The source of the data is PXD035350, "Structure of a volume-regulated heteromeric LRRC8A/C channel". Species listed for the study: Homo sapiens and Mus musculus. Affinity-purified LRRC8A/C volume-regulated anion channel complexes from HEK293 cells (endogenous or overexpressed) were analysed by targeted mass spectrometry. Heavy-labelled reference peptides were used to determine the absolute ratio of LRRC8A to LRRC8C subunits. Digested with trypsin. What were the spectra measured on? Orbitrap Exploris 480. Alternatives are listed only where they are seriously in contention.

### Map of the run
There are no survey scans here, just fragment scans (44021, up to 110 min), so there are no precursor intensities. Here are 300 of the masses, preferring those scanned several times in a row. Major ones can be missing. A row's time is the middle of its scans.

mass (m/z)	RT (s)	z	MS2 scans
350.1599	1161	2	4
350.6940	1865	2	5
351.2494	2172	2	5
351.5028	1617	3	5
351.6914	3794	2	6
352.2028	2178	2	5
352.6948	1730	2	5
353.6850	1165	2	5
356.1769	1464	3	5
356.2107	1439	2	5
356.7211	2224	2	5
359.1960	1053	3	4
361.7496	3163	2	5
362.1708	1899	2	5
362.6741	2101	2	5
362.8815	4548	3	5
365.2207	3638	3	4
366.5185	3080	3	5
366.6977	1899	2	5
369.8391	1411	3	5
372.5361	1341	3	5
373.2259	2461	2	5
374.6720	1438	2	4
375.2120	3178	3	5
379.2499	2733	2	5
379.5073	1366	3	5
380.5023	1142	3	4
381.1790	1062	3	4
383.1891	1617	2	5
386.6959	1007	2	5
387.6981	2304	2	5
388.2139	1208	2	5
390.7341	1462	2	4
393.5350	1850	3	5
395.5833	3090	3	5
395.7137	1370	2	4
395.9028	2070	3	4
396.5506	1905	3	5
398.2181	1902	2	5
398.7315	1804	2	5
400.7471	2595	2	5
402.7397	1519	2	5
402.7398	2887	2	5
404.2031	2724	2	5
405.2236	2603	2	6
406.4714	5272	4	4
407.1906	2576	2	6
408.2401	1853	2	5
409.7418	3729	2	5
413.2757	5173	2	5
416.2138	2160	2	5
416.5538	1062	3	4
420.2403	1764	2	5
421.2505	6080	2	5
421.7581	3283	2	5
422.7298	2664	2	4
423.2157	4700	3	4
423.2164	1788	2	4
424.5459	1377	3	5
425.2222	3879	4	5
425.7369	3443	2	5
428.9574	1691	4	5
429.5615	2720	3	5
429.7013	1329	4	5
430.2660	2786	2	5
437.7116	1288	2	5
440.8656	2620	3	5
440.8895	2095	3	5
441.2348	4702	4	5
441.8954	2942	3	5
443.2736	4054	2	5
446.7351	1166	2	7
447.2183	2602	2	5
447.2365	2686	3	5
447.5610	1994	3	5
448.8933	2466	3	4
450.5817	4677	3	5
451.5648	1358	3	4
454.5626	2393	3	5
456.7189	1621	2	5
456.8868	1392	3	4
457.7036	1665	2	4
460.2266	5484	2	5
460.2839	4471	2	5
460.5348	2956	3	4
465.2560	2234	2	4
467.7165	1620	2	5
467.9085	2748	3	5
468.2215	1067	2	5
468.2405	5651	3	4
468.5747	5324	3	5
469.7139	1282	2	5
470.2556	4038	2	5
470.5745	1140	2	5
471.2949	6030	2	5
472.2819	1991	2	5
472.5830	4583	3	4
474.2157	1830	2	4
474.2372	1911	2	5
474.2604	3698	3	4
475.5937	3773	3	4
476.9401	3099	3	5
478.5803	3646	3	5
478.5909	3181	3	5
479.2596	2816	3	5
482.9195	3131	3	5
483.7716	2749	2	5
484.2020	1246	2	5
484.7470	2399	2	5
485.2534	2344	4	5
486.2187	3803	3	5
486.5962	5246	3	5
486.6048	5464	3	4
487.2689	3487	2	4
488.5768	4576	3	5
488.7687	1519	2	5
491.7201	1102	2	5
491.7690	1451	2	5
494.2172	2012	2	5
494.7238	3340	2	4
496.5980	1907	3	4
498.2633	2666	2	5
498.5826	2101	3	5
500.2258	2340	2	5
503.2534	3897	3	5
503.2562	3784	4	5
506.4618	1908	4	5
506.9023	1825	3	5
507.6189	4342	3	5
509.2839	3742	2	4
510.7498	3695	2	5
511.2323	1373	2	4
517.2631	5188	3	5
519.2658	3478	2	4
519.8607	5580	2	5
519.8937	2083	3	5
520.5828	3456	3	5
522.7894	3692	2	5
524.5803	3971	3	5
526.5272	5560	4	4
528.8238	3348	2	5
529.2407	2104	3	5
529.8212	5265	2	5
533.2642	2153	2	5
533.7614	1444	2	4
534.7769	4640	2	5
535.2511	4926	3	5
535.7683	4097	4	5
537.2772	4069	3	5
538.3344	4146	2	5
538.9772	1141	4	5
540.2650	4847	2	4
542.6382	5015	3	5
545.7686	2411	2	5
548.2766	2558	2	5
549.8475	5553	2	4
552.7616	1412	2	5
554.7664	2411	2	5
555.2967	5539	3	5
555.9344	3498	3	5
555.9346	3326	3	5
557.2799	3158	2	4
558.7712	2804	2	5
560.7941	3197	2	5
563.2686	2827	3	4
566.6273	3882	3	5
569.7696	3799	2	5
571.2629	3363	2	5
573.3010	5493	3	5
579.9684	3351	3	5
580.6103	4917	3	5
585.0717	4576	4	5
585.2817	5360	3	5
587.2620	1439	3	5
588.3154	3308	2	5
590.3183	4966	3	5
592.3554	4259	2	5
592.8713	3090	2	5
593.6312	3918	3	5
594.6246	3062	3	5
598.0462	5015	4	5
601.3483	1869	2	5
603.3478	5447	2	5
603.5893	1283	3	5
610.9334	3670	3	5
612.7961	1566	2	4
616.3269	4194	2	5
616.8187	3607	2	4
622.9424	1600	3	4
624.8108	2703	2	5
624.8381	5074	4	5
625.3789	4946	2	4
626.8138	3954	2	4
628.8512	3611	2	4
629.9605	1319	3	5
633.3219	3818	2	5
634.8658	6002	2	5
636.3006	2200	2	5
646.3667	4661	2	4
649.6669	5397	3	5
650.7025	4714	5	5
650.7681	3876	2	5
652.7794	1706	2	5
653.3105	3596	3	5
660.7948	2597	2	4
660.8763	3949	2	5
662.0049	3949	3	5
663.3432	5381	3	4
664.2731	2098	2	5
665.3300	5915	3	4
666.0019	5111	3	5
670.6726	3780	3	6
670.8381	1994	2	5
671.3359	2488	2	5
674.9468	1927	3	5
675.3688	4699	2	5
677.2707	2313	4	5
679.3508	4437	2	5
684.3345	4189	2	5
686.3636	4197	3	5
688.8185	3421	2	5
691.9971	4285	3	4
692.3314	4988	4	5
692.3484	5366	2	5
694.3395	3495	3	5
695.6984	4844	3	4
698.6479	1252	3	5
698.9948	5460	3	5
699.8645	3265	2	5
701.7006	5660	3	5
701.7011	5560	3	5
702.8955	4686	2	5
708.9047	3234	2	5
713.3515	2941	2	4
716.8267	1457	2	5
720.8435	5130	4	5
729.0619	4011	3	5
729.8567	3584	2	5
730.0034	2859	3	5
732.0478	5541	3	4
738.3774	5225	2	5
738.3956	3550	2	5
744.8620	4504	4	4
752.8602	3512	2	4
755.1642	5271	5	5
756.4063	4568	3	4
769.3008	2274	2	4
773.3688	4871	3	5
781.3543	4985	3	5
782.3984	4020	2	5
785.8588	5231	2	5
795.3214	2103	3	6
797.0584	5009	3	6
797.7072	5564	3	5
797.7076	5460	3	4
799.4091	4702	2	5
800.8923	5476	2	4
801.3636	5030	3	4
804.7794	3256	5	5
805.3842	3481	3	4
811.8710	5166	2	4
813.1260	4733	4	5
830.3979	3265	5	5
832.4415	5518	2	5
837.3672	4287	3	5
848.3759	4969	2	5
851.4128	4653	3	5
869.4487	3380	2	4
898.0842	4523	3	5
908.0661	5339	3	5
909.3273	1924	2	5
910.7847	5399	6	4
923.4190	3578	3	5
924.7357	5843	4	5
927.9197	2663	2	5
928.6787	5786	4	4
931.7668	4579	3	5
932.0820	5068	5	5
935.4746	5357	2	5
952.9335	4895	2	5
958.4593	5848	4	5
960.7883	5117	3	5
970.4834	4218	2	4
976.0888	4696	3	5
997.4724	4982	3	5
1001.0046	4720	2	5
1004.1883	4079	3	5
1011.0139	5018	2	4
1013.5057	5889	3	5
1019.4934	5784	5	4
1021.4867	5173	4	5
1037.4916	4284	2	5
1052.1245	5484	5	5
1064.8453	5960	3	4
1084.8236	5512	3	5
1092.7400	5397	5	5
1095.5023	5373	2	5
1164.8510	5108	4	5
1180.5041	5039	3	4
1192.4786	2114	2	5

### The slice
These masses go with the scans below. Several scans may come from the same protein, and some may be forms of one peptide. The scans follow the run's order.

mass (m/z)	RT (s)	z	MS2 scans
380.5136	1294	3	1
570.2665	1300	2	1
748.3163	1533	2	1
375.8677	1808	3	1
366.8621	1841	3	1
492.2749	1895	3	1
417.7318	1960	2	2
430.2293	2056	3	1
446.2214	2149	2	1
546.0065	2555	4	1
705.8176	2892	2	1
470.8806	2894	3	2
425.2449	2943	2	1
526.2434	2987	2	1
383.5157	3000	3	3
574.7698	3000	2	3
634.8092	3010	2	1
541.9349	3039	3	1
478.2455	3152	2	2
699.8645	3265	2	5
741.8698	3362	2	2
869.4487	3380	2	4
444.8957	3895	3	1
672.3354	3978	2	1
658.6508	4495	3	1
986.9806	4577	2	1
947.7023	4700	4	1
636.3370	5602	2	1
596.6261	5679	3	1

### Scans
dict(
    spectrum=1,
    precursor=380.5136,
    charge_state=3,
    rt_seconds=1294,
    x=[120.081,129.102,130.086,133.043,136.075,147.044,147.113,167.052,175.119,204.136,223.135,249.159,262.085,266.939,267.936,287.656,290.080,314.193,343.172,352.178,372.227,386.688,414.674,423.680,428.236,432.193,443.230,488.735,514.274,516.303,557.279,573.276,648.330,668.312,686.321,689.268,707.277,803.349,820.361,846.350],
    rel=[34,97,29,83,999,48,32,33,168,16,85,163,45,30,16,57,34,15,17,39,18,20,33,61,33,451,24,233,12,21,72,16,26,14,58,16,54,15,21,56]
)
Best hit: YIC[+57.0215]EENRR (confident, 99%)
Source protein: Nuclear pore complex protein Nup133 (NUP133, Q8WUM0)
Annotation: 133.043 (Imm-C(cam)), 136.075 (Imm-Y), 175.119 (y1), 223.135 (y3²⁺), 249.159 (a2), 262.085 (internal C[+57.0215]E-CO), 287.656 (y4²⁺), 290.080 (internal C[+57.0215]E), 314.193 (y2-NH3), 343.172 (y5-H2O²⁺), 352.178 (y5²⁺), 423.680 (y6-NH3²⁺), 428.236 (y3-NH3), 432.193 (y6²⁺), 488.735 (y7²⁺), 557.279 (y4-NH3), 686.321 (y5-NH3), 846.350 (y6-NH3)

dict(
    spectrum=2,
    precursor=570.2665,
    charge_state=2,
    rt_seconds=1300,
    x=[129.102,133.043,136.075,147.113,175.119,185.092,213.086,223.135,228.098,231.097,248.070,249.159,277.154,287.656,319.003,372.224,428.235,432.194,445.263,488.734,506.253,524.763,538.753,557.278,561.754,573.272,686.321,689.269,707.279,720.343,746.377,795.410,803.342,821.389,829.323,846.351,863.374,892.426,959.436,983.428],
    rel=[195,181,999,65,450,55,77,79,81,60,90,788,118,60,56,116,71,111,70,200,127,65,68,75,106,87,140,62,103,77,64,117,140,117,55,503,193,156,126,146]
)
Same neutral mass as scan 1, at another charge and at about the same time. Recurring here: that scan's y1, y4²⁺, y6²⁺ and y7²⁺.
Best hit: YIC[+57.0215]EENRR (confident, 99%)
Source protein: Nuclear pore complex protein Nup133 (NUP133, Q8WUM0)
Annotation: 133.043 (Imm-C(cam)), 136.075 (Imm-Y), 175.119 (y1), 249.159 (a2), 277.154 (b2), 287.656 (y4²⁺), 428.235 (y3-NH3), 432.194 (y6²⁺), 445.263 (y3), 488.734 (y7²⁺), 557.278 (y4-NH3), 561.754 (parent-NH3²⁺), 686.321 (y5-NH3), 846.351 (y6-NH3), 863.374 (y6), 959.436 (y7-NH3)

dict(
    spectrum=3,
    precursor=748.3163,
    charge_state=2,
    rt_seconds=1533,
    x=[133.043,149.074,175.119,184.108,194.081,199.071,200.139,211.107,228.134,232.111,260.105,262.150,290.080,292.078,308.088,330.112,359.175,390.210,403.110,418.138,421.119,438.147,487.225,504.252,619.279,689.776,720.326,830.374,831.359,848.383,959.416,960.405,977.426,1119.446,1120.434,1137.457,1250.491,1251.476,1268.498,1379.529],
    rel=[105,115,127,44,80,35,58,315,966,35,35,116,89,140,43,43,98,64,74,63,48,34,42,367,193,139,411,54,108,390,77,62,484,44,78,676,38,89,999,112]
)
Best hit: VQMC[+57.0215]EQTDNQSR (confident, 99%)
Source protein: Nuclear pore complex protein Nup133 (NUP133, Q8WUM0)
Annotation: 133.043 (Imm-C(cam)), 175.119 (y1), 200.139 (a2), 211.107 (b2-NH3), 228.134 (b2), 232.111 (internal QM-CO), 260.105 (internal QM), 262.150 (y2), 290.080 (internal C[+57.0215]E), 292.078 (internal MC[+57.0215]), 359.175 (b3), 390.210 (y3), 403.110 (internal MC[+57.0215]E-H2O), 418.138 (internal C[+57.0215]EQ), 421.119 (internal MC[+57.0215]E), 487.225 (y4-NH3), 504.252 (y4), 619.279 (y5), 689.776 (y11-H2O²⁺), 720.326 (y6), 830.374 (y7-H2O), 831.359 (y7-NH3), 848.383 (y7), 959.416 (y8-H2O), 960.405 (y8-NH3), 977.426 (y8), 1119.446 (y9-H2O), 1120.434 (y9-NH3), 1137.457 (y9), 1250.491 (y10-H2O), 1251.476 (y10-NH3), 1268.498 (y10), 1379.529 (y11-NH3)

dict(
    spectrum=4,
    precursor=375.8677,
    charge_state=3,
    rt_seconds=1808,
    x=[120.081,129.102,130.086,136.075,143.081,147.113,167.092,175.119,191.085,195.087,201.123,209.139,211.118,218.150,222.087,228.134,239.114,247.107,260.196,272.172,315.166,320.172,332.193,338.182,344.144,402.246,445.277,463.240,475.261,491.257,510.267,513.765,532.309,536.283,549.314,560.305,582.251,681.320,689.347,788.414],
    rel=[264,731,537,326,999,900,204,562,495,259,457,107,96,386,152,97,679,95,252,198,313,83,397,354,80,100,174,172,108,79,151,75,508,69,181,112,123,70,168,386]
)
Best hit: VTHVEDLNAK (confident, 99%)
Source protein: TNFAIP3-interacting protein 2 (TNIP2, Q8NFZ5)
Annotation: 129.102 (y1-H2O), 130.086 (y1-NH3), 147.113 (y1), 201.123 (b2), 218.150 (y2), 315.166 (y3-NH3), 320.172 (b3-H2O), 332.193 (y3), 338.182 (b3), 344.144 (internal VED), 445.277 (y4), 463.240 (y8²⁺), 513.765 (y9²⁺), 560.305 (y5), 681.320 (b6), 689.347 (y6), 788.414 (y7)

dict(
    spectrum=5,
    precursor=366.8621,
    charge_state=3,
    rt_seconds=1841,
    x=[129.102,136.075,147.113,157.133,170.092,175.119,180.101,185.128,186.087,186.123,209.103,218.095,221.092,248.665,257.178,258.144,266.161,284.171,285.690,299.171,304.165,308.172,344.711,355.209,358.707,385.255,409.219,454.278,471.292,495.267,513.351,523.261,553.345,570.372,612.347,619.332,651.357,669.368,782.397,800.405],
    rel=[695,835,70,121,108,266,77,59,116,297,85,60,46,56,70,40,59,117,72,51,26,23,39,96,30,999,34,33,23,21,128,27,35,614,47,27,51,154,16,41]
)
Best hit: LANMGGTVAHK (fairly confident, 90%)
Source protein: Splicing factor 45 (RBM17, Q96I25)
Annotation: 129.102 (y1-H2O), 147.113 (y1), 157.133 (a2), 185.128 (b2), 266.161 (y2-H2O), 284.171 (y2), 299.171 (b3), 355.209 (y3), 454.278 (y4), 612.347 (y6), 651.357 (y7-H2O), 669.368 (y7), 782.397 (y8-H2O), 800.405 (y8)

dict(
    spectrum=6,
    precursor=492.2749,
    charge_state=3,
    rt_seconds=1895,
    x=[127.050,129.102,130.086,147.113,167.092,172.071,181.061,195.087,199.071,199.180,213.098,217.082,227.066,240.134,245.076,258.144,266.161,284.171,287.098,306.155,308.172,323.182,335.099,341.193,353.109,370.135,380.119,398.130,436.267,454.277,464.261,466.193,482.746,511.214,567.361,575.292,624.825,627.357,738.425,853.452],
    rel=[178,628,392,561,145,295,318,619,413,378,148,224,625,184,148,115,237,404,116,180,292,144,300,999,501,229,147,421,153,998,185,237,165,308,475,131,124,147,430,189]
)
Best hit: IIVGDATEKDASKK (fairly confident, 90%)
Source protein: Splicing factor 45 (RBM17, Q96I25)
Annotation: 129.102 (y1-H2O), 130.086 (y1-NH3), 147.113 (y1), 199.180 (a2), 464.261 (b9²⁺), 575.292 (y11²⁺), 624.825 (y12²⁺)
Probably mixed in: EDGNILGHK [z=2] - 245.076 (b2), 284.171 (y2), 341.193 (y3), 454.277 (y4), 567.361 (y5), 738.425 (y7), 853.452 (y8)

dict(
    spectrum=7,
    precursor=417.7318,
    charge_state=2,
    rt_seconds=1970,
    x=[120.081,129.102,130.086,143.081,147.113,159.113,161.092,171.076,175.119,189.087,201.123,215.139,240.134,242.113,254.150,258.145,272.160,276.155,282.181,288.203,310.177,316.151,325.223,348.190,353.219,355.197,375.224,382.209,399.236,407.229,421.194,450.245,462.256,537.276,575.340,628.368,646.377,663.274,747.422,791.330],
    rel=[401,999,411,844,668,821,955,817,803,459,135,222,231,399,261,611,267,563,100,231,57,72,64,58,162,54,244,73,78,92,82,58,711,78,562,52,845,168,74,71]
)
Best hit: STALSVEK (confident, 99%)
Source protein: Splicing factor 45 (RBM17, Q96I25)
Annotation: 129.102 (y1-H2O), 130.086 (y1-NH3), 147.113 (y1), 161.092 (a2), 171.076 (b2-H2O), 189.087 (b2), 201.123 (internal LS), 242.113 (b3-H2O), 254.150 (internal ALS-H2O), 258.145 (y2-H2O), 272.160 (internal ALS), 276.155 (y2), 316.151 (internal SVE), 355.197 (b4-H2O), 375.224 (y3), 462.256 (y4), 575.340 (y5), 628.368 (y6-H2O), 646.377 (y6), 747.422 (y7)

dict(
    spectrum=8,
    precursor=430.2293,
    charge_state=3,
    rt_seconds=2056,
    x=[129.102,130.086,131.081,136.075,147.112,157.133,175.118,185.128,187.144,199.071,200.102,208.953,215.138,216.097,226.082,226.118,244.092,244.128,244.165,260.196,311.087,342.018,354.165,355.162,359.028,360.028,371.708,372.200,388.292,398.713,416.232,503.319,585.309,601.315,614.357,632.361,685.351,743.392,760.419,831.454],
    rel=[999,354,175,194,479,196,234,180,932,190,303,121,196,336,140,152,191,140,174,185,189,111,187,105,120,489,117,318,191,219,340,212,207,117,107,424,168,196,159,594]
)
Best hit: NETIAQEDKIK (confident, 99%)
Source protein: Nuclear pore complex protein Nup133 (NUP133, Q8WUM0)
Annotation: 129.102 (y1-H2O), 130.086 (y1-NH3), 147.112 (y1), 157.133 (internal IA-CO), 185.128 (internal IA), 187.144 (internal TI-CO), 200.102 (internal AQ), 215.138 (internal TI), 216.097 (a2), 226.082 (b2-H2O), 244.092 (b2), 244.128 (internal DK), 260.196 (y2), 371.708 (y6-H2O²⁺), 372.200 (y6-NH3²⁺), 388.292 (y3), 416.232 (y7²⁺), 503.319 (y4), 632.361 (y5), 743.392 (y6-NH3), 760.419 (y6), 831.454 (y7)

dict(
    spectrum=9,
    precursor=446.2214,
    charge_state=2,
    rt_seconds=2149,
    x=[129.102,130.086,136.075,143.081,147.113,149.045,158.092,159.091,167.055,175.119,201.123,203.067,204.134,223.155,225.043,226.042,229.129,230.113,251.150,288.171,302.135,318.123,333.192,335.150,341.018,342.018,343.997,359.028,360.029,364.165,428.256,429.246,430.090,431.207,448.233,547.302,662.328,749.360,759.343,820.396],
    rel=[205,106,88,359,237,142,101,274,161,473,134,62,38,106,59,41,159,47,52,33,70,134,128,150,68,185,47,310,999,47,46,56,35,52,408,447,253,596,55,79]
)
Best hit: AASDVLC[+57.0215]R (confident, 99%)
Source protein: TNFAIP3-interacting protein 2 (TNIP2, Q8NFZ5)
Annotation: 143.081 (b2), 158.092 (y1-NH3), 175.119 (y1), 203.067 (internal SD), 230.113 (b3), 302.135 (internal SDV), 318.123 (y2-NH3), 335.150 (y2), 431.207 (y3-NH3), 448.233 (y3), 547.302 (y4), 662.328 (y5), 749.360 (y6), 820.396 (y7)

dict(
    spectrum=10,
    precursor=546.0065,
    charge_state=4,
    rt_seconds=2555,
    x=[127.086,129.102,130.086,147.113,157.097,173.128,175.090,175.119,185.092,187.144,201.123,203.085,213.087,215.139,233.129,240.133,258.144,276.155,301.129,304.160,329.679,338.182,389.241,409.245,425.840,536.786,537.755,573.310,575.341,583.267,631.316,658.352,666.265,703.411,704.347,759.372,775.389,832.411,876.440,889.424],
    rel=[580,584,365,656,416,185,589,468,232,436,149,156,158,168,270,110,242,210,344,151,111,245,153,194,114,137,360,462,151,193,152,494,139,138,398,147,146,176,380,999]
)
Best hit: SPDQSEHTDGHTSVQSVIEK (fairly confident, 90%)
Source protein: TNFAIP3-interacting protein 2 (TNIP2, Q8NFZ5)
Annotation: 129.102 (y1-H2O), 130.086 (y1-NH3), 147.113 (y1), 157.097 (a2), 185.092 (b2), 258.144 (y2-H2O), 276.155 (y2), 389.241 (y3), 575.341 (y5)

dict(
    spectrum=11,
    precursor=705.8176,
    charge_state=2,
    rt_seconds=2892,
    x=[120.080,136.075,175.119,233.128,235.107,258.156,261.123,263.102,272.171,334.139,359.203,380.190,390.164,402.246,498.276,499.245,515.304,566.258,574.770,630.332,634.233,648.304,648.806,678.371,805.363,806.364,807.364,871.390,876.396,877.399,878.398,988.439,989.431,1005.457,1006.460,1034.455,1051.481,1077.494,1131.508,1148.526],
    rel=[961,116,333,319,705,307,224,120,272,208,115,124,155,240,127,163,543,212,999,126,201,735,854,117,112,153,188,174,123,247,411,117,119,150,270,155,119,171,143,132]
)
Best hit: DFPYEEDSRPR (confident, 99%)
Source protein: Splicing factor 45 (RBM17, Q96I25)
Annotation: 120.080 (Imm-F), 136.075 (Imm-Y), 175.119 (y1), 233.128 (internal PY-CO), 235.107 (a2), 261.123 (internal PY), 263.102 (b2), 272.171 (y2), 380.190 (y6²⁺), 390.164 (internal PYE), 498.276 (y4-NH3), 515.304 (y4), 566.258 (y9-NH3²⁺), 574.770 (y9²⁺), 630.332 (y5), 634.233 (internal PYEED), 648.304 (y10²⁺), 648.806 (y10²⁺+i), 871.390 (y7-NH3), 1034.455 (y8-NH3), 1051.481 (y8), 1131.508 (y9-NH3), 1148.526 (y9)

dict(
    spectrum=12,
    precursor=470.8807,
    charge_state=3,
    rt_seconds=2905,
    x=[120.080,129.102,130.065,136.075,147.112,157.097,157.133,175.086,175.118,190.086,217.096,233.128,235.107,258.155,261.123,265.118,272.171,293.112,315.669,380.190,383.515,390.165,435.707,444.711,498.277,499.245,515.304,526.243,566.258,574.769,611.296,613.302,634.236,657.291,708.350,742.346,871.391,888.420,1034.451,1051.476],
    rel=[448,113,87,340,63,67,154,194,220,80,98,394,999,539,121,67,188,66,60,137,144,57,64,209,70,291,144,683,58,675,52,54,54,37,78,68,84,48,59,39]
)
Same neutral mass as scan 11, in a different charge state and at about the same time. Recurring here: scan 11's y1, y2, y4, y6²⁺, y8 and y9²⁺.
Best hit: DFPYEEDSRPR (confident, 99%)
Source protein: Splicing factor 45 (RBM17, Q96I25)
Annotation: 120.080 (Imm-F), 136.075 (Imm-Y), 175.118 (y1), 233.128 (internal PY-CO), 235.107 (a2), 258.155 (y4²⁺), 261.123 (internal PY), 265.118 (internal YE-CO), 272.171 (y2), 293.112 (internal YE), 315.669 (y5²⁺), 380.190 (y6²⁺), 383.515 (y9³⁺), 390.165 (internal PYE), 435.707 (y7-H2O²⁺), 444.711 (y7²⁺), 498.277 (y4-NH3), 515.304 (y4), 526.243 (y8²⁺), 566.258 (y9-NH3²⁺), 574.769 (y9²⁺), 613.302 (y5-NH3), 634.236 (internal PYEED), 742.346 (y6-NH3), 871.391 (y7-NH3), 888.420 (y7), 1034.451 (y8-NH3), 1051.476 (y8)

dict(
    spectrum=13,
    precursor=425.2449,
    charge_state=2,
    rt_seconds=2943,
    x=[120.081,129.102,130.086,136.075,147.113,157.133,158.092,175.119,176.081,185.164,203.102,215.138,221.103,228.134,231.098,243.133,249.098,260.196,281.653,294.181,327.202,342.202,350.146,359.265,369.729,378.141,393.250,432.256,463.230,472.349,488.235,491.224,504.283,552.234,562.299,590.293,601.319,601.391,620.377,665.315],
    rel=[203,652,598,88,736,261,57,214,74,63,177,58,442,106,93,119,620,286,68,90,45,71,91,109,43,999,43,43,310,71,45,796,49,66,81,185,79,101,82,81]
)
Best hit: [-17.0265]-QHEIVLK (confident, 99%)
Source protein: Nuclear pore complex protein Nup133 (NUP133, Q8WUM0)
Annotation: 129.102 (y1-H2O), 130.086 (y1-NH3), 147.113 (y1), 215.138 (internal EI-CO), 221.103 (a2), 243.133 (internal EI), 249.098 (b2), 260.196 (y2), 342.202 (internal EIV), 350.146 (a3), 359.265 (y3), 369.729 (y6²⁺), 378.141 (b3), 463.230 (a4), 472.349 (y4), 491.224 (b4), 562.299 (a5), 590.293 (b5), 601.391 (y5)

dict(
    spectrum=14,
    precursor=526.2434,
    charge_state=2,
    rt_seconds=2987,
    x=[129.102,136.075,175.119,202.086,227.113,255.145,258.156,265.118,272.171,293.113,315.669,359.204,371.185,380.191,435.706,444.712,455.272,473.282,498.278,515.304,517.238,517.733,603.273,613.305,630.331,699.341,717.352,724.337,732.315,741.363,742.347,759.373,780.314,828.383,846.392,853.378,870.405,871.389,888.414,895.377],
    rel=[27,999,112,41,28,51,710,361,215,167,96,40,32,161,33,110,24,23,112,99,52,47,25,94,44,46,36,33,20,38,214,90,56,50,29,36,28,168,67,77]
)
Relative to scan 12, the neutral mass is about 359.15 Da lighter. Recurring here: that scan's y1, y2, y4, y4²⁺, y5²⁺, y6²⁺, y7 and y7²⁺.
Best hit: YEEDSRPR (confident, 99%)
Source protein: Splicing factor 45 (RBM17, Q96I25)
Annotation: 136.075 (Imm-Y), 175.119 (y1), 255.145 (y2-NH3), 258.156 (y4²⁺), 265.118 (a2), 272.171 (y2), 293.113 (b2), 315.669 (y5²⁺), 371.185 (y6-H2O²⁺), 380.191 (y6²⁺), 435.706 (y7-H2O²⁺), 444.712 (y7²⁺), 498.278 (y4-NH3), 515.304 (y4), 517.238 (parent-H2O²⁺), 517.733 (parent-NH3²⁺), 613.305 (y5-NH3), 630.331 (y5), 741.363 (y6-H2O), 742.347 (y6-NH3), 759.373 (y6), 780.314 (b6), 870.405 (y7-H2O), 871.389 (y7-NH3), 888.414 (y7)

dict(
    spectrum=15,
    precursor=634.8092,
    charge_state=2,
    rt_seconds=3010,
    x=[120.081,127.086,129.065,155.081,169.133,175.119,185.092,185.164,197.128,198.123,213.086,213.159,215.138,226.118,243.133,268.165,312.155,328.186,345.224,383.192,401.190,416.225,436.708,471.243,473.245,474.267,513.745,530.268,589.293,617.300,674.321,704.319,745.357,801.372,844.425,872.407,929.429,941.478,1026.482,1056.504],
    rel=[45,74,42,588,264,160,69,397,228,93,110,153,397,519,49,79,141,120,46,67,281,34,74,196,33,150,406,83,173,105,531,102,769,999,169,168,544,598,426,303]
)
Best hit: EIPGAPDDEAVR (confident, 99%)
Source protein: Splicing factor 45 (RBM17, Q96I25)
Annotation: 127.086 (internal PG-CO), 129.065 (internal GA), 155.081 (internal PG), 175.119 (y1), 185.092 (internal PD-CO), 213.086 (internal PD), 215.138 (a2), 226.118 (internal PGA), 243.133 (b2), 268.165 (internal IPG), 345.224 (y3), 401.190 (y7²⁺), 436.708 (y8²⁺), 474.267 (y4), 513.745 (y10²⁺), 589.293 (y5), 704.319 (y6), 801.372 (y7), 872.407 (y8), 929.429 (y9), 1026.482 (y10)

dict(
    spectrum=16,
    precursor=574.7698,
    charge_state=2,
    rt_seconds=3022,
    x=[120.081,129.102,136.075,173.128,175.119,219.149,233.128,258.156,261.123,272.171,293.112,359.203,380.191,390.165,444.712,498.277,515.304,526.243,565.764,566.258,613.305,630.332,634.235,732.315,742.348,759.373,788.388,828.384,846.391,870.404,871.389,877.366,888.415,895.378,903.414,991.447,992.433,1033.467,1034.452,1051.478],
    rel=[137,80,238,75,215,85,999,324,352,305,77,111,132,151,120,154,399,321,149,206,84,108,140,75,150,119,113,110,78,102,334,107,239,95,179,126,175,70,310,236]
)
Compared with scan 14, this peptide measures about 97.05 Da heavier. Recurring here: that scan's y2, y4, y4²⁺, y5, y6, y6²⁺, y7 and y7²⁺. Shifted by that mass: scan 14's b2 to 390.165 (b3 here), b6 to 877.366 (b7 here).
Best hit: PYEEDSRPR (confident, 99%)
Source protein: Splicing factor 45 (RBM17, Q96I25)
Annotation: 136.075 (Imm-Y), 175.119 (y1), 233.128 (a2), 258.156 (y4²⁺), 261.123 (b2), 272.171 (y2), 293.112 (internal YE), 380.191 (y6²⁺), 390.165 (b3), 444.712 (y7²⁺), 498.277 (y4-NH3), 515.304 (y4), 526.243 (y8²⁺), 565.764 (parent-H2O²⁺), 566.258 (parent-NH3²⁺), 613.305 (y5-NH3), 630.332 (y5), 634.235 (b5), 742.348 (y6-NH3), 759.373 (y6), 870.404 (y7-H2O), 871.389 (y7-NH3), 877.366 (b7), 888.415 (y7), 1033.467 (y8-H2O), 1034.452 (y8-NH3), 1051.478 (y8)

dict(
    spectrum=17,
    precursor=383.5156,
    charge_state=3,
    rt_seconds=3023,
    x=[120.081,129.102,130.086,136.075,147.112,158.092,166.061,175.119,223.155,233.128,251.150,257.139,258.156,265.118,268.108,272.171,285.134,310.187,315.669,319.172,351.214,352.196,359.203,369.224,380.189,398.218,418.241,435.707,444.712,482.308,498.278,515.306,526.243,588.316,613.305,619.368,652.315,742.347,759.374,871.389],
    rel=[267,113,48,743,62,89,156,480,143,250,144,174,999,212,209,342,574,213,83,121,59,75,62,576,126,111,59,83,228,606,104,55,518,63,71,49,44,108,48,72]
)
The same neutral mass as scan 16, at another charge and at about the same time. Recurring here: scan 16's y1, y2, y4, y4²⁺, y6, y6²⁺, y7²⁺ and y8²⁺.
Best hit: PYEEDSRPR (confident, 99%)
Source protein: Splicing factor 45 (RBM17, Q96I25)
Annotation: 136.075 (Imm-Y), 158.092 (y1-NH3), 175.119 (y1), 233.128 (a2), 258.156 (y4²⁺), 272.171 (y2), 315.669 (y5²⁺), 380.189 (y6²⁺), 435.707 (y7-H2O²⁺), 444.712 (y7²⁺), 498.278 (y4-NH3), 515.306 (y4), 526.243 (y8²⁺), 613.305 (y5-NH3), 742.347 (y6-NH3), 759.374 (y6), 871.389 (y7-NH3)

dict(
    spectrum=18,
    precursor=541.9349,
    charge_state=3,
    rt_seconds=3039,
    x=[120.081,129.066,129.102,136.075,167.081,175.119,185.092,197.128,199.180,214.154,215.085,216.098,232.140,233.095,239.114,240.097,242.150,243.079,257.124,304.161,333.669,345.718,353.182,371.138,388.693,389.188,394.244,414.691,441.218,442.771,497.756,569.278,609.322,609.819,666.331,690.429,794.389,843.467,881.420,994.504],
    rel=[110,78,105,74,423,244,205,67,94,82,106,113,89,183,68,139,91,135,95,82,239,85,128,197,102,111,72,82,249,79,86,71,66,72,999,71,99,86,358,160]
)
Best hit: EMQQLLSQPQHER (confident, 99%)
Source protein: TNFAIP3-interacting protein 2 (TNIP2, Q8NFZ5)
Annotation: 175.119 (y1), 214.154 (internal QL-CO), 216.098 (internal SQ), 233.095 (a2), 242.150 (internal QL), 243.079 (b2-H2O), 257.124 (internal QQ), 304.161 (y2), 333.669 (y5²⁺), 371.138 (b3-H2O), 388.693 (y6-H2O²⁺), 389.188 (y6-NH3²⁺), 441.218 (y3), 497.756 (y8²⁺), 569.278 (y4), 609.322 (y10-H2O²⁺), 609.819 (y10-NH3²⁺), 666.331 (y5), 794.389 (y6), 881.420 (y7), 994.504 (y8)

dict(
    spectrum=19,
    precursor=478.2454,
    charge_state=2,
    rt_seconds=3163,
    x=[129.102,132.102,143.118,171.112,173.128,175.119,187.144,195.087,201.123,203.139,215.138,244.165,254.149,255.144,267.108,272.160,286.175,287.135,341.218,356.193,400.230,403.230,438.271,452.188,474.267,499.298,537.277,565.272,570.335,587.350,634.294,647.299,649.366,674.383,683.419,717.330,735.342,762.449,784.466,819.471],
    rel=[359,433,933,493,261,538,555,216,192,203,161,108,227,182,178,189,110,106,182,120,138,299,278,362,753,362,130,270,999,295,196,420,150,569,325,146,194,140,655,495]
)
Best hit: HEQGLSTAL (confident, 99%)
Source protein: Splicing factor 45 (RBM17, Q96I25)
Annotation: 132.102 (y1), 203.139 (y2), 267.108 (b2), 286.175 (y3-H2O), 452.188 (b4), 537.277 (a5), 565.272 (b5), 634.294 (b6-H2O), 735.342 (b7-H2O)

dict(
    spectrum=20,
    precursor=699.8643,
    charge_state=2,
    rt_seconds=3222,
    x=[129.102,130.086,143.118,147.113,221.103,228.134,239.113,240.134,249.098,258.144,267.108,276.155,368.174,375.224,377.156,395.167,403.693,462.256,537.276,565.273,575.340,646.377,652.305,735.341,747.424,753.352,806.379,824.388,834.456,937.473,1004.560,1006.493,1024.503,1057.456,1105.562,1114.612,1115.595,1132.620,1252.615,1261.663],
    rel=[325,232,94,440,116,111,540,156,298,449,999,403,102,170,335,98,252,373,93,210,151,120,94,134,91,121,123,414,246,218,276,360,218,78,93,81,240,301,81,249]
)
Against scan 19, the neutral mass is about 443.24 Da heavier. The peaks in common include that scan's b2 and b5. Moved by the same mass: that scan's y1 to 575.340 (y5 here), y2 to 646.377 (y6 here).
Best hit: HEQGLSTALSVEK (confident, 99%)
Source protein: Splicing factor 45 (RBM17, Q96I25)
Annotation: 129.102 (y1-H2O), 130.086 (y1-NH3), 147.113 (y1), 239.113 (a2), 249.098 (b2-H2O), 258.144 (y2-H2O), 267.108 (b2), 276.155 (y2), 368.174 (b7-H2O²⁺), 375.224 (y3), 377.156 (b3-H2O), 395.167 (b3), 403.693 (b8-H2O²⁺), 462.256 (y4), 537.276 (a5), 565.273 (b5), 575.340 (y5), 646.377 (y6), 652.305 (b6), 735.341 (b7-H2O), 747.424 (y7), 753.352 (b7), 806.379 (b8-H2O), 824.388 (b8), 834.456 (y8), 937.473 (b9), 1004.560 (y10), 1006.493 (b10-H2O), 1024.503 (b10), 1105.562 (b11-H2O), 1114.612 (y11-H2O), 1115.595 (y11-NH3), 1132.620 (y11), 1252.615 (b12), 1261.663 (y12)

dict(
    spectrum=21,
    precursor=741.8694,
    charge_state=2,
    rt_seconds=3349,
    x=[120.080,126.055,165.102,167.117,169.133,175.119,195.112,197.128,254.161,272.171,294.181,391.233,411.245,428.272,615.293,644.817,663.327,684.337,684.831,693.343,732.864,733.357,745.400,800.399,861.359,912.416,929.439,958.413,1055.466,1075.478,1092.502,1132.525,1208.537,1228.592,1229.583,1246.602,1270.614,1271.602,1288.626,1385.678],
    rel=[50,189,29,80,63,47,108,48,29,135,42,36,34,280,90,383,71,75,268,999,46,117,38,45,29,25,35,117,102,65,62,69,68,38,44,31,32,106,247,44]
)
Best hit: PPPVYEEQDRPR (confident, 99%)
Source protein: Splicing factor 45 (RBM17, Q96I25)
Annotation: 167.117 (a2), 169.133 (internal PV-CO), 175.119 (y1), 195.112 (b2), 197.128 (internal PV), 254.161 (y2-H2O), 272.171 (y2), 294.181 (internal PPV), 391.233 (b4), 411.245 (y3-NH3), 428.272 (y3), 644.817 (y10²⁺), 684.337 (y11-H2O²⁺), 684.831 (y11-NH3²⁺), 693.343 (y11²⁺), 732.864 (parent-H2O²⁺), 733.357 (parent-NH3²⁺), 800.399 (y6), 912.416 (y7-NH3), 929.439 (y7), 1055.466 (b9), 1075.478 (y8-NH3), 1092.502 (y8), 1270.614 (y10-H2O), 1271.602 (y10-NH3), 1288.626 (y10), 1385.678 (y11)

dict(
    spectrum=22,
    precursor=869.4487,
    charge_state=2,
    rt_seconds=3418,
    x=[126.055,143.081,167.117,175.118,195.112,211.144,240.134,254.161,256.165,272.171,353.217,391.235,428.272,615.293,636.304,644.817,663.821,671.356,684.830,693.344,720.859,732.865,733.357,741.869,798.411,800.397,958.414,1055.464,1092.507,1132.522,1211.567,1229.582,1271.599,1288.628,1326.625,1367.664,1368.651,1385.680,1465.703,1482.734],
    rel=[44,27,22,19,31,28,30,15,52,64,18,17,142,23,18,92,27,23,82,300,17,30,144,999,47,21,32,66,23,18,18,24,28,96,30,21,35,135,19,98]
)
Relative to scan 21, this peptide measures about 255.16 Da heavier. The peaks in common include scan 21's y2, y3, y6, y8, y10, y10²⁺, y11 and y11²⁺.
Best hit: AAIPPPVYEEQDRPR (confident, 99%)
Source protein: Splicing factor 45 (RBM17, Q96I25)
Annotation: 143.081 (b2), 167.117 (internal PP-CO), 175.118 (y1), 195.112 (internal PP), 211.144 (internal IP), 254.161 (y2-H2O), 256.165 (b3), 272.171 (y2), 353.217 (b4), 391.235 (internal PPPV), 428.272 (y3), 636.304 (y10-NH3²⁺), 644.817 (y10²⁺), 671.356 (y5), 684.830 (y11-NH3²⁺), 693.344 (y11²⁺), 732.865 (y12-H2O²⁺), 733.357 (y12-NH3²⁺), 741.869 (y12²⁺), 798.411 (y13²⁺), 800.397 (y6), 1092.507 (y8), 1271.599 (y10-NH3), 1288.628 (y10), 1367.664 (y11-H2O), 1368.651 (y11-NH3), 1385.680 (y11), 1465.703 (y12-NH3), 1482.734 (y12)

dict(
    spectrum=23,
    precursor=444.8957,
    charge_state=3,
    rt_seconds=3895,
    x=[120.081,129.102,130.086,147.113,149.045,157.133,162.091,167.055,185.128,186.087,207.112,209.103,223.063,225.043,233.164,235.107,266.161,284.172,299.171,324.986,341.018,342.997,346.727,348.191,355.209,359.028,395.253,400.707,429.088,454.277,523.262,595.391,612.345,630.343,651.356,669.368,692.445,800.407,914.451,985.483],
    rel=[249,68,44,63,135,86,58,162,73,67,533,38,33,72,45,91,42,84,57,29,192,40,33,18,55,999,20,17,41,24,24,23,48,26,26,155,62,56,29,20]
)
Against scan 5, the neutral mass is about 234.10 Da heavier. Recurring here: that scan's y1, y2, y3, y4, y6, y7 and y8.
Best hit: SFLANMGGTVAHK (confident, 99%)
Source protein: Splicing factor 45 (RBM17, Q96I25)
Annotation: 120.081 (Imm-F), 129.102 (y1-H2O), 130.086 (y1-NH3), 147.113 (y1), 207.112 (a2), 235.107 (b2), 266.161 (y2-H2O), 284.172 (y2), 299.171 (internal LAN), 348.191 (b3), 355.209 (y3), 400.707 (y8²⁺), 454.277 (y4), 612.345 (y6), 651.356 (y7-H2O), 669.368 (y7), 800.407 (y8), 914.451 (y9), 985.483 (y10)

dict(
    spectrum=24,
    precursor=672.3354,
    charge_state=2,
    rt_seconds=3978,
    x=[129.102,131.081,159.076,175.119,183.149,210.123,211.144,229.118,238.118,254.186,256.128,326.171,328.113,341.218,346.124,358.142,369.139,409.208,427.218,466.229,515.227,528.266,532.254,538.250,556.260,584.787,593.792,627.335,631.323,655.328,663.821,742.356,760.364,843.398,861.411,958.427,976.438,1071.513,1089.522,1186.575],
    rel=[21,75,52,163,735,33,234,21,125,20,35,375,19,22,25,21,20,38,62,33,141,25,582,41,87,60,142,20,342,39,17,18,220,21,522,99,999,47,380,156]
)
Best hit: no peptide assigned

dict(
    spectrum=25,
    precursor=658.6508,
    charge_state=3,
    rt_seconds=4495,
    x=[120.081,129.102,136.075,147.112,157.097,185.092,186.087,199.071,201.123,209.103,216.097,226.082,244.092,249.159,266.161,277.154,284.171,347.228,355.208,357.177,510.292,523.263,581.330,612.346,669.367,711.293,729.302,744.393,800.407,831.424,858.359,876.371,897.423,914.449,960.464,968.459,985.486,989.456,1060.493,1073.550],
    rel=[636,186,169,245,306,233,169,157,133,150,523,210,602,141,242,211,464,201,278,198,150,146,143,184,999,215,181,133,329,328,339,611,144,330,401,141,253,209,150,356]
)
Relative to scan 23, the neutral mass is about 641.27 Da heavier. Shared peaks include that scan's y1, y2, y3, y6, y7, y8, y9 and y10. Shifted by that mass: scan 23's b2 to 876.371 (b9 here), b3 to 989.456 (b10 here).
Best hit: SPTGPSN[+0.9840]SFLANMGGTVAHK (fairly confident, 85%)
Source protein: Splicing factor 45 (RBM17, Q96I25)
Annotation: 120.081 (Imm-F), 129.102 (y1-H2O), 147.112 (y1), 157.097 (a2), 185.092 (b2), 186.087 (internal AN), 201.123 (internal TV), 209.103 (internal AH), 216.097 (internal GGT), 266.161 (y2-H2O), 284.171 (y2), 355.208 (y3), 612.346 (y6), 669.367 (y7), 711.293 (b8-H2O), 729.302 (b8), 800.407 (y8), 858.359 (b9-H2O), 876.371 (b9), 897.423 (y9-NH3), 914.449 (y9), 968.459 (y10-NH3), 985.486 (y10), 989.456 (b10), 1060.493 (b11)

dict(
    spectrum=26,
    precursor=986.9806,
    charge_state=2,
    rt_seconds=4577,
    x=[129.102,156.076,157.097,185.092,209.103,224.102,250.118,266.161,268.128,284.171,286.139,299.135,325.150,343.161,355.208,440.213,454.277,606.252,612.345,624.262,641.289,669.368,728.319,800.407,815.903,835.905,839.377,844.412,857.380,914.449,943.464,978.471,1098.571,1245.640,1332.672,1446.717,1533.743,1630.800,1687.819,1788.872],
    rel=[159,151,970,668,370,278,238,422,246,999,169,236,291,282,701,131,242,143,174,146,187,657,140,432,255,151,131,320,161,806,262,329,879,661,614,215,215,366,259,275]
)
Compared with scan 25, the neutral mass is about 0.98 Da lighter. Recurring here: that scan's b2, y2, y3, y6, y7, y8 and y9. Moved by the same mass: that scan's b8 to 728.319.
Best hit: SPTGPSNSFLANMGGTVAHK (confident, 99%)
Source protein: Splicing factor 45 (RBM17, Q96I25)
Annotation: 129.102 (y1-H2O), 157.097 (a2), 185.092 (b2), 209.103 (internal AH), 266.161 (y2-H2O), 268.128 (b3-H2O), 284.171 (y2), 286.139 (b3), 299.135 (internal PSN), 325.150 (b4-H2O), 343.161 (b4), 355.208 (y3), 440.213 (b5), 454.277 (y4), 612.345 (y6), 624.262 (b7-NH3), 641.289 (b7), 669.368 (y7), 728.319 (b8), 800.407 (y8), 815.903 (y16²⁺), 835.905 (y17-NH3²⁺), 844.412 (y17²⁺), 857.380 (b9-H2O), 914.449 (y9), 943.464 (y19²⁺), 978.471 (parent-NH3²⁺), 1098.571 (y11), 1245.640 (y12), 1332.672 (y13), 1446.717 (y14), 1533.743 (y15), 1630.800 (y16), 1687.819 (y17), 1788.872 (y18)

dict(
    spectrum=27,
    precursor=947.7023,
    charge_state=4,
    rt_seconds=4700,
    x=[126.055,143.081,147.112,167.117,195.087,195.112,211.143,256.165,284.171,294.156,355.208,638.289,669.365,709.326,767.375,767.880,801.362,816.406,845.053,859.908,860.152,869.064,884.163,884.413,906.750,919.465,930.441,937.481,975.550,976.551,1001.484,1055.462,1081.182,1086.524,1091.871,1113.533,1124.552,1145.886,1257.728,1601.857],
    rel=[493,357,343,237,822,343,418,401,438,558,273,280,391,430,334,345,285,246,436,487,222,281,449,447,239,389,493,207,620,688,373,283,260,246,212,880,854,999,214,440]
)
Compared with scan 26, the neutral mass is about 1814.83 Da heavier. Shared peaks include that scan's y2, y3 and y7.
Best hit: AAIPPPVYEEQDRPRS[+79.9663]PTGPSNSFLANM[+15.9949]GGTVAHK (tentative, 60%) or AAIPPPVYEEQDRPRSPTGPS[+79.9663]NSFLANM[+15.9949]GGTVAHK (doubtful, 10%) or AAIPPPVYEEQDRPRSPTGPSNS[+79.9663]FLANM[+15.9949]GGTVAHK (doubtful, 10%)
Positional isomers that this scan does not fully resolve.
Source protein: Splicing factor 45 (RBM17, Q96I25), if the peptide is right
Annotation for the first candidate: 143.081 (b2), 147.112 (y1), 256.165 (b3), 284.171 (y2), 355.208 (y3), 669.365 (y7), 816.406 (y8), 930.441 (y9), 937.481 (y10-CH4SO), 1001.484 (y10)

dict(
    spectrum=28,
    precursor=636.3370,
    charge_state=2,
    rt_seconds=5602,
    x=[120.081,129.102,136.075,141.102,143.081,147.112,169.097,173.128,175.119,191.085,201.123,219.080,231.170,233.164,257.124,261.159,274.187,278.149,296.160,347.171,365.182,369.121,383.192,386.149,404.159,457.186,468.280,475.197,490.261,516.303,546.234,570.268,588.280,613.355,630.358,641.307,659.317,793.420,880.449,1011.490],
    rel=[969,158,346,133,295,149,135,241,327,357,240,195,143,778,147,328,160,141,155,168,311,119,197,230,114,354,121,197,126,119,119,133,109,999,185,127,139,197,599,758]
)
Best hit: SMGGAAIAPPTSLV (confident, 99%)
Source protein: Splicing factor 45 (RBM17, Q96I25)
Annotation: 191.085 (a2), 219.080 (b2), 231.170 (y2), 257.124 (internal GGAA), 278.149 (internal PPT-H2O), 296.160 (internal PPT), 383.192 (internal PPTS), 386.149 (b5-H2O), 404.159 (b5), 457.186 (b6-H2O), 475.197 (b6), 516.303 (y5), 570.268 (b7-H2O), 588.280 (b7), 613.355 (y6), 641.307 (b8-H2O), 659.317 (b8)

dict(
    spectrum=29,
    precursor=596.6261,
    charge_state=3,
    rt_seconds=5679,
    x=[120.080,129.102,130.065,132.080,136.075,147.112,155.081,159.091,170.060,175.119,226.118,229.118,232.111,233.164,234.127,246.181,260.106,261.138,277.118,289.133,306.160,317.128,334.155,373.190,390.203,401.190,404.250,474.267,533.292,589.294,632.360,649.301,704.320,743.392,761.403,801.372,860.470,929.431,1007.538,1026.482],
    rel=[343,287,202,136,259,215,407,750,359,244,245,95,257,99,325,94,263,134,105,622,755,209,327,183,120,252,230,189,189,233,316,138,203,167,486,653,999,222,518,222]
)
Relative to scan 15, this peptide measures about 519.25 Da heavier. The peaks in common include that scan's y1, y4, y5, y6, y7, y7²⁺, y9 and y10.
Best hit: C[+57.0215]VIFEIPGAPDDEAVR (confident, 99%)
Source protein: Splicing factor 45 (RBM17, Q96I25)
Annotation: 120.080 (Imm-F), 175.119 (y1), 226.118 (internal PGA), 232.111 (a2), 260.106 (b2), 373.190 (b3), 390.203 (internal IFE), 401.190 (y7²⁺), 474.267 (y4), 589.294 (y5), 649.301 (b5), 704.320 (y6), 801.372 (y7), 929.431 (y9), 1026.482 (y10)
Probably mixed in: WFVEVEGTVK [z=2] - 147.112 (y1), 246.181 (y2), 334.155 (b2), 404.250 (y4), 533.292 (y5), 632.360 (y6), 761.403 (y7), 860.470 (y8), 1007.538 (y9)

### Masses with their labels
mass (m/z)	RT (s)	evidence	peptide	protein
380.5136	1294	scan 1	YIC[+57.0215]EENRR	NUP133
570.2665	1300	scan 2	YIC[+57.0215]EENRR	NUP133
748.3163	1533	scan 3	VQMC[+57.0215]EQTDNQSR	NUP133
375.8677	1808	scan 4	VTHVEDLNAK	TNIP2
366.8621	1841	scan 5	LANMGGTVAHK	RBM17
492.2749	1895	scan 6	IIVGDATEKDASKK	RBM17
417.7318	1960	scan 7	STALSVEK	RBM17
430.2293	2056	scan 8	NETIAQEDKIK	NUP133
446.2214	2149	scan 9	AASDVLC[+57.0215]R	TNIP2
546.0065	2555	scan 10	SPDQSEHTDGHTSVQSVIEK	TNIP2
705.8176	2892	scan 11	DFPYEEDSRPR	RBM17
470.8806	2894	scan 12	DFPYEEDSRPR	RBM17
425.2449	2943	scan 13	[-17.0265]-QHEIVLK	NUP133
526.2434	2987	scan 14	YEEDSRPR	RBM17
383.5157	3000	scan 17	PYEEDSRPR	RBM17
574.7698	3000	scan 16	PYEEDSRPR	RBM17
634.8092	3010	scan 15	EIPGAPDDEAVR	RBM17
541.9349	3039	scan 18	EMQQLLSQPQHER	TNIP2
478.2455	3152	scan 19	HEQGLSTAL	RBM17
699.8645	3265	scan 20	HEQGLSTALSVEK	RBM17
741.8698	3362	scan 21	PPPVYEEQDRPR	RBM17
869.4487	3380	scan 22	AAIPPPVYEEQDRPR	RBM17
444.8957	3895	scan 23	SFLANMGGTVAHK	RBM17
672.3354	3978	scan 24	unassigned	-
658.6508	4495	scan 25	SPTGPSN[+0.9840]SFLANMGGTVAHK	RBM17
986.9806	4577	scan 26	SPTGPSNSFLANMGGTVAHK	RBM17
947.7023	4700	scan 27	AAIPPPVYEEQDRPRS[+79.9663]PTGPSNSFLANM[+15.9949]GGTVAHK (uncertain)	RBM17, if the peptide is right
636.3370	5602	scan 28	SMGGAAIAPPTSLV	RBM17
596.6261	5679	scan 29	C[+57.0215]VIFEIPGAPDDEAVR	RBM17

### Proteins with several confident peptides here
- Scans 1, 2, 3, 8 and 13: 4 peptides of Nuclear pore complex protein Nup133 (NUP133, Q8WUM0). These scans cover residues 510-520, 781-787, 873-884 and 1035-1042 of its 1156 residues.
- Scans 4, 9, 10 and 18: 4 peptides of TNFAIP3-interacting protein 2 (TNIP2, Q8NFZ5). These scans cover residues 107-119, 138-145, 186-205 and 217-226 of its 429 residues.
- Scans 5, 6, 7, 11, 12, 14, 15, 16, 17, 19, 20, 21, 22, 23, 25, 26, 28 and 29: 15 peptides of Splicing factor 45 (RBM17, Q96I25). These scans cover residues 169-182, 191-201, 207-241, 257-269, 277-290 and 339-354 of its 401 residues. Scan 27 may belong here too.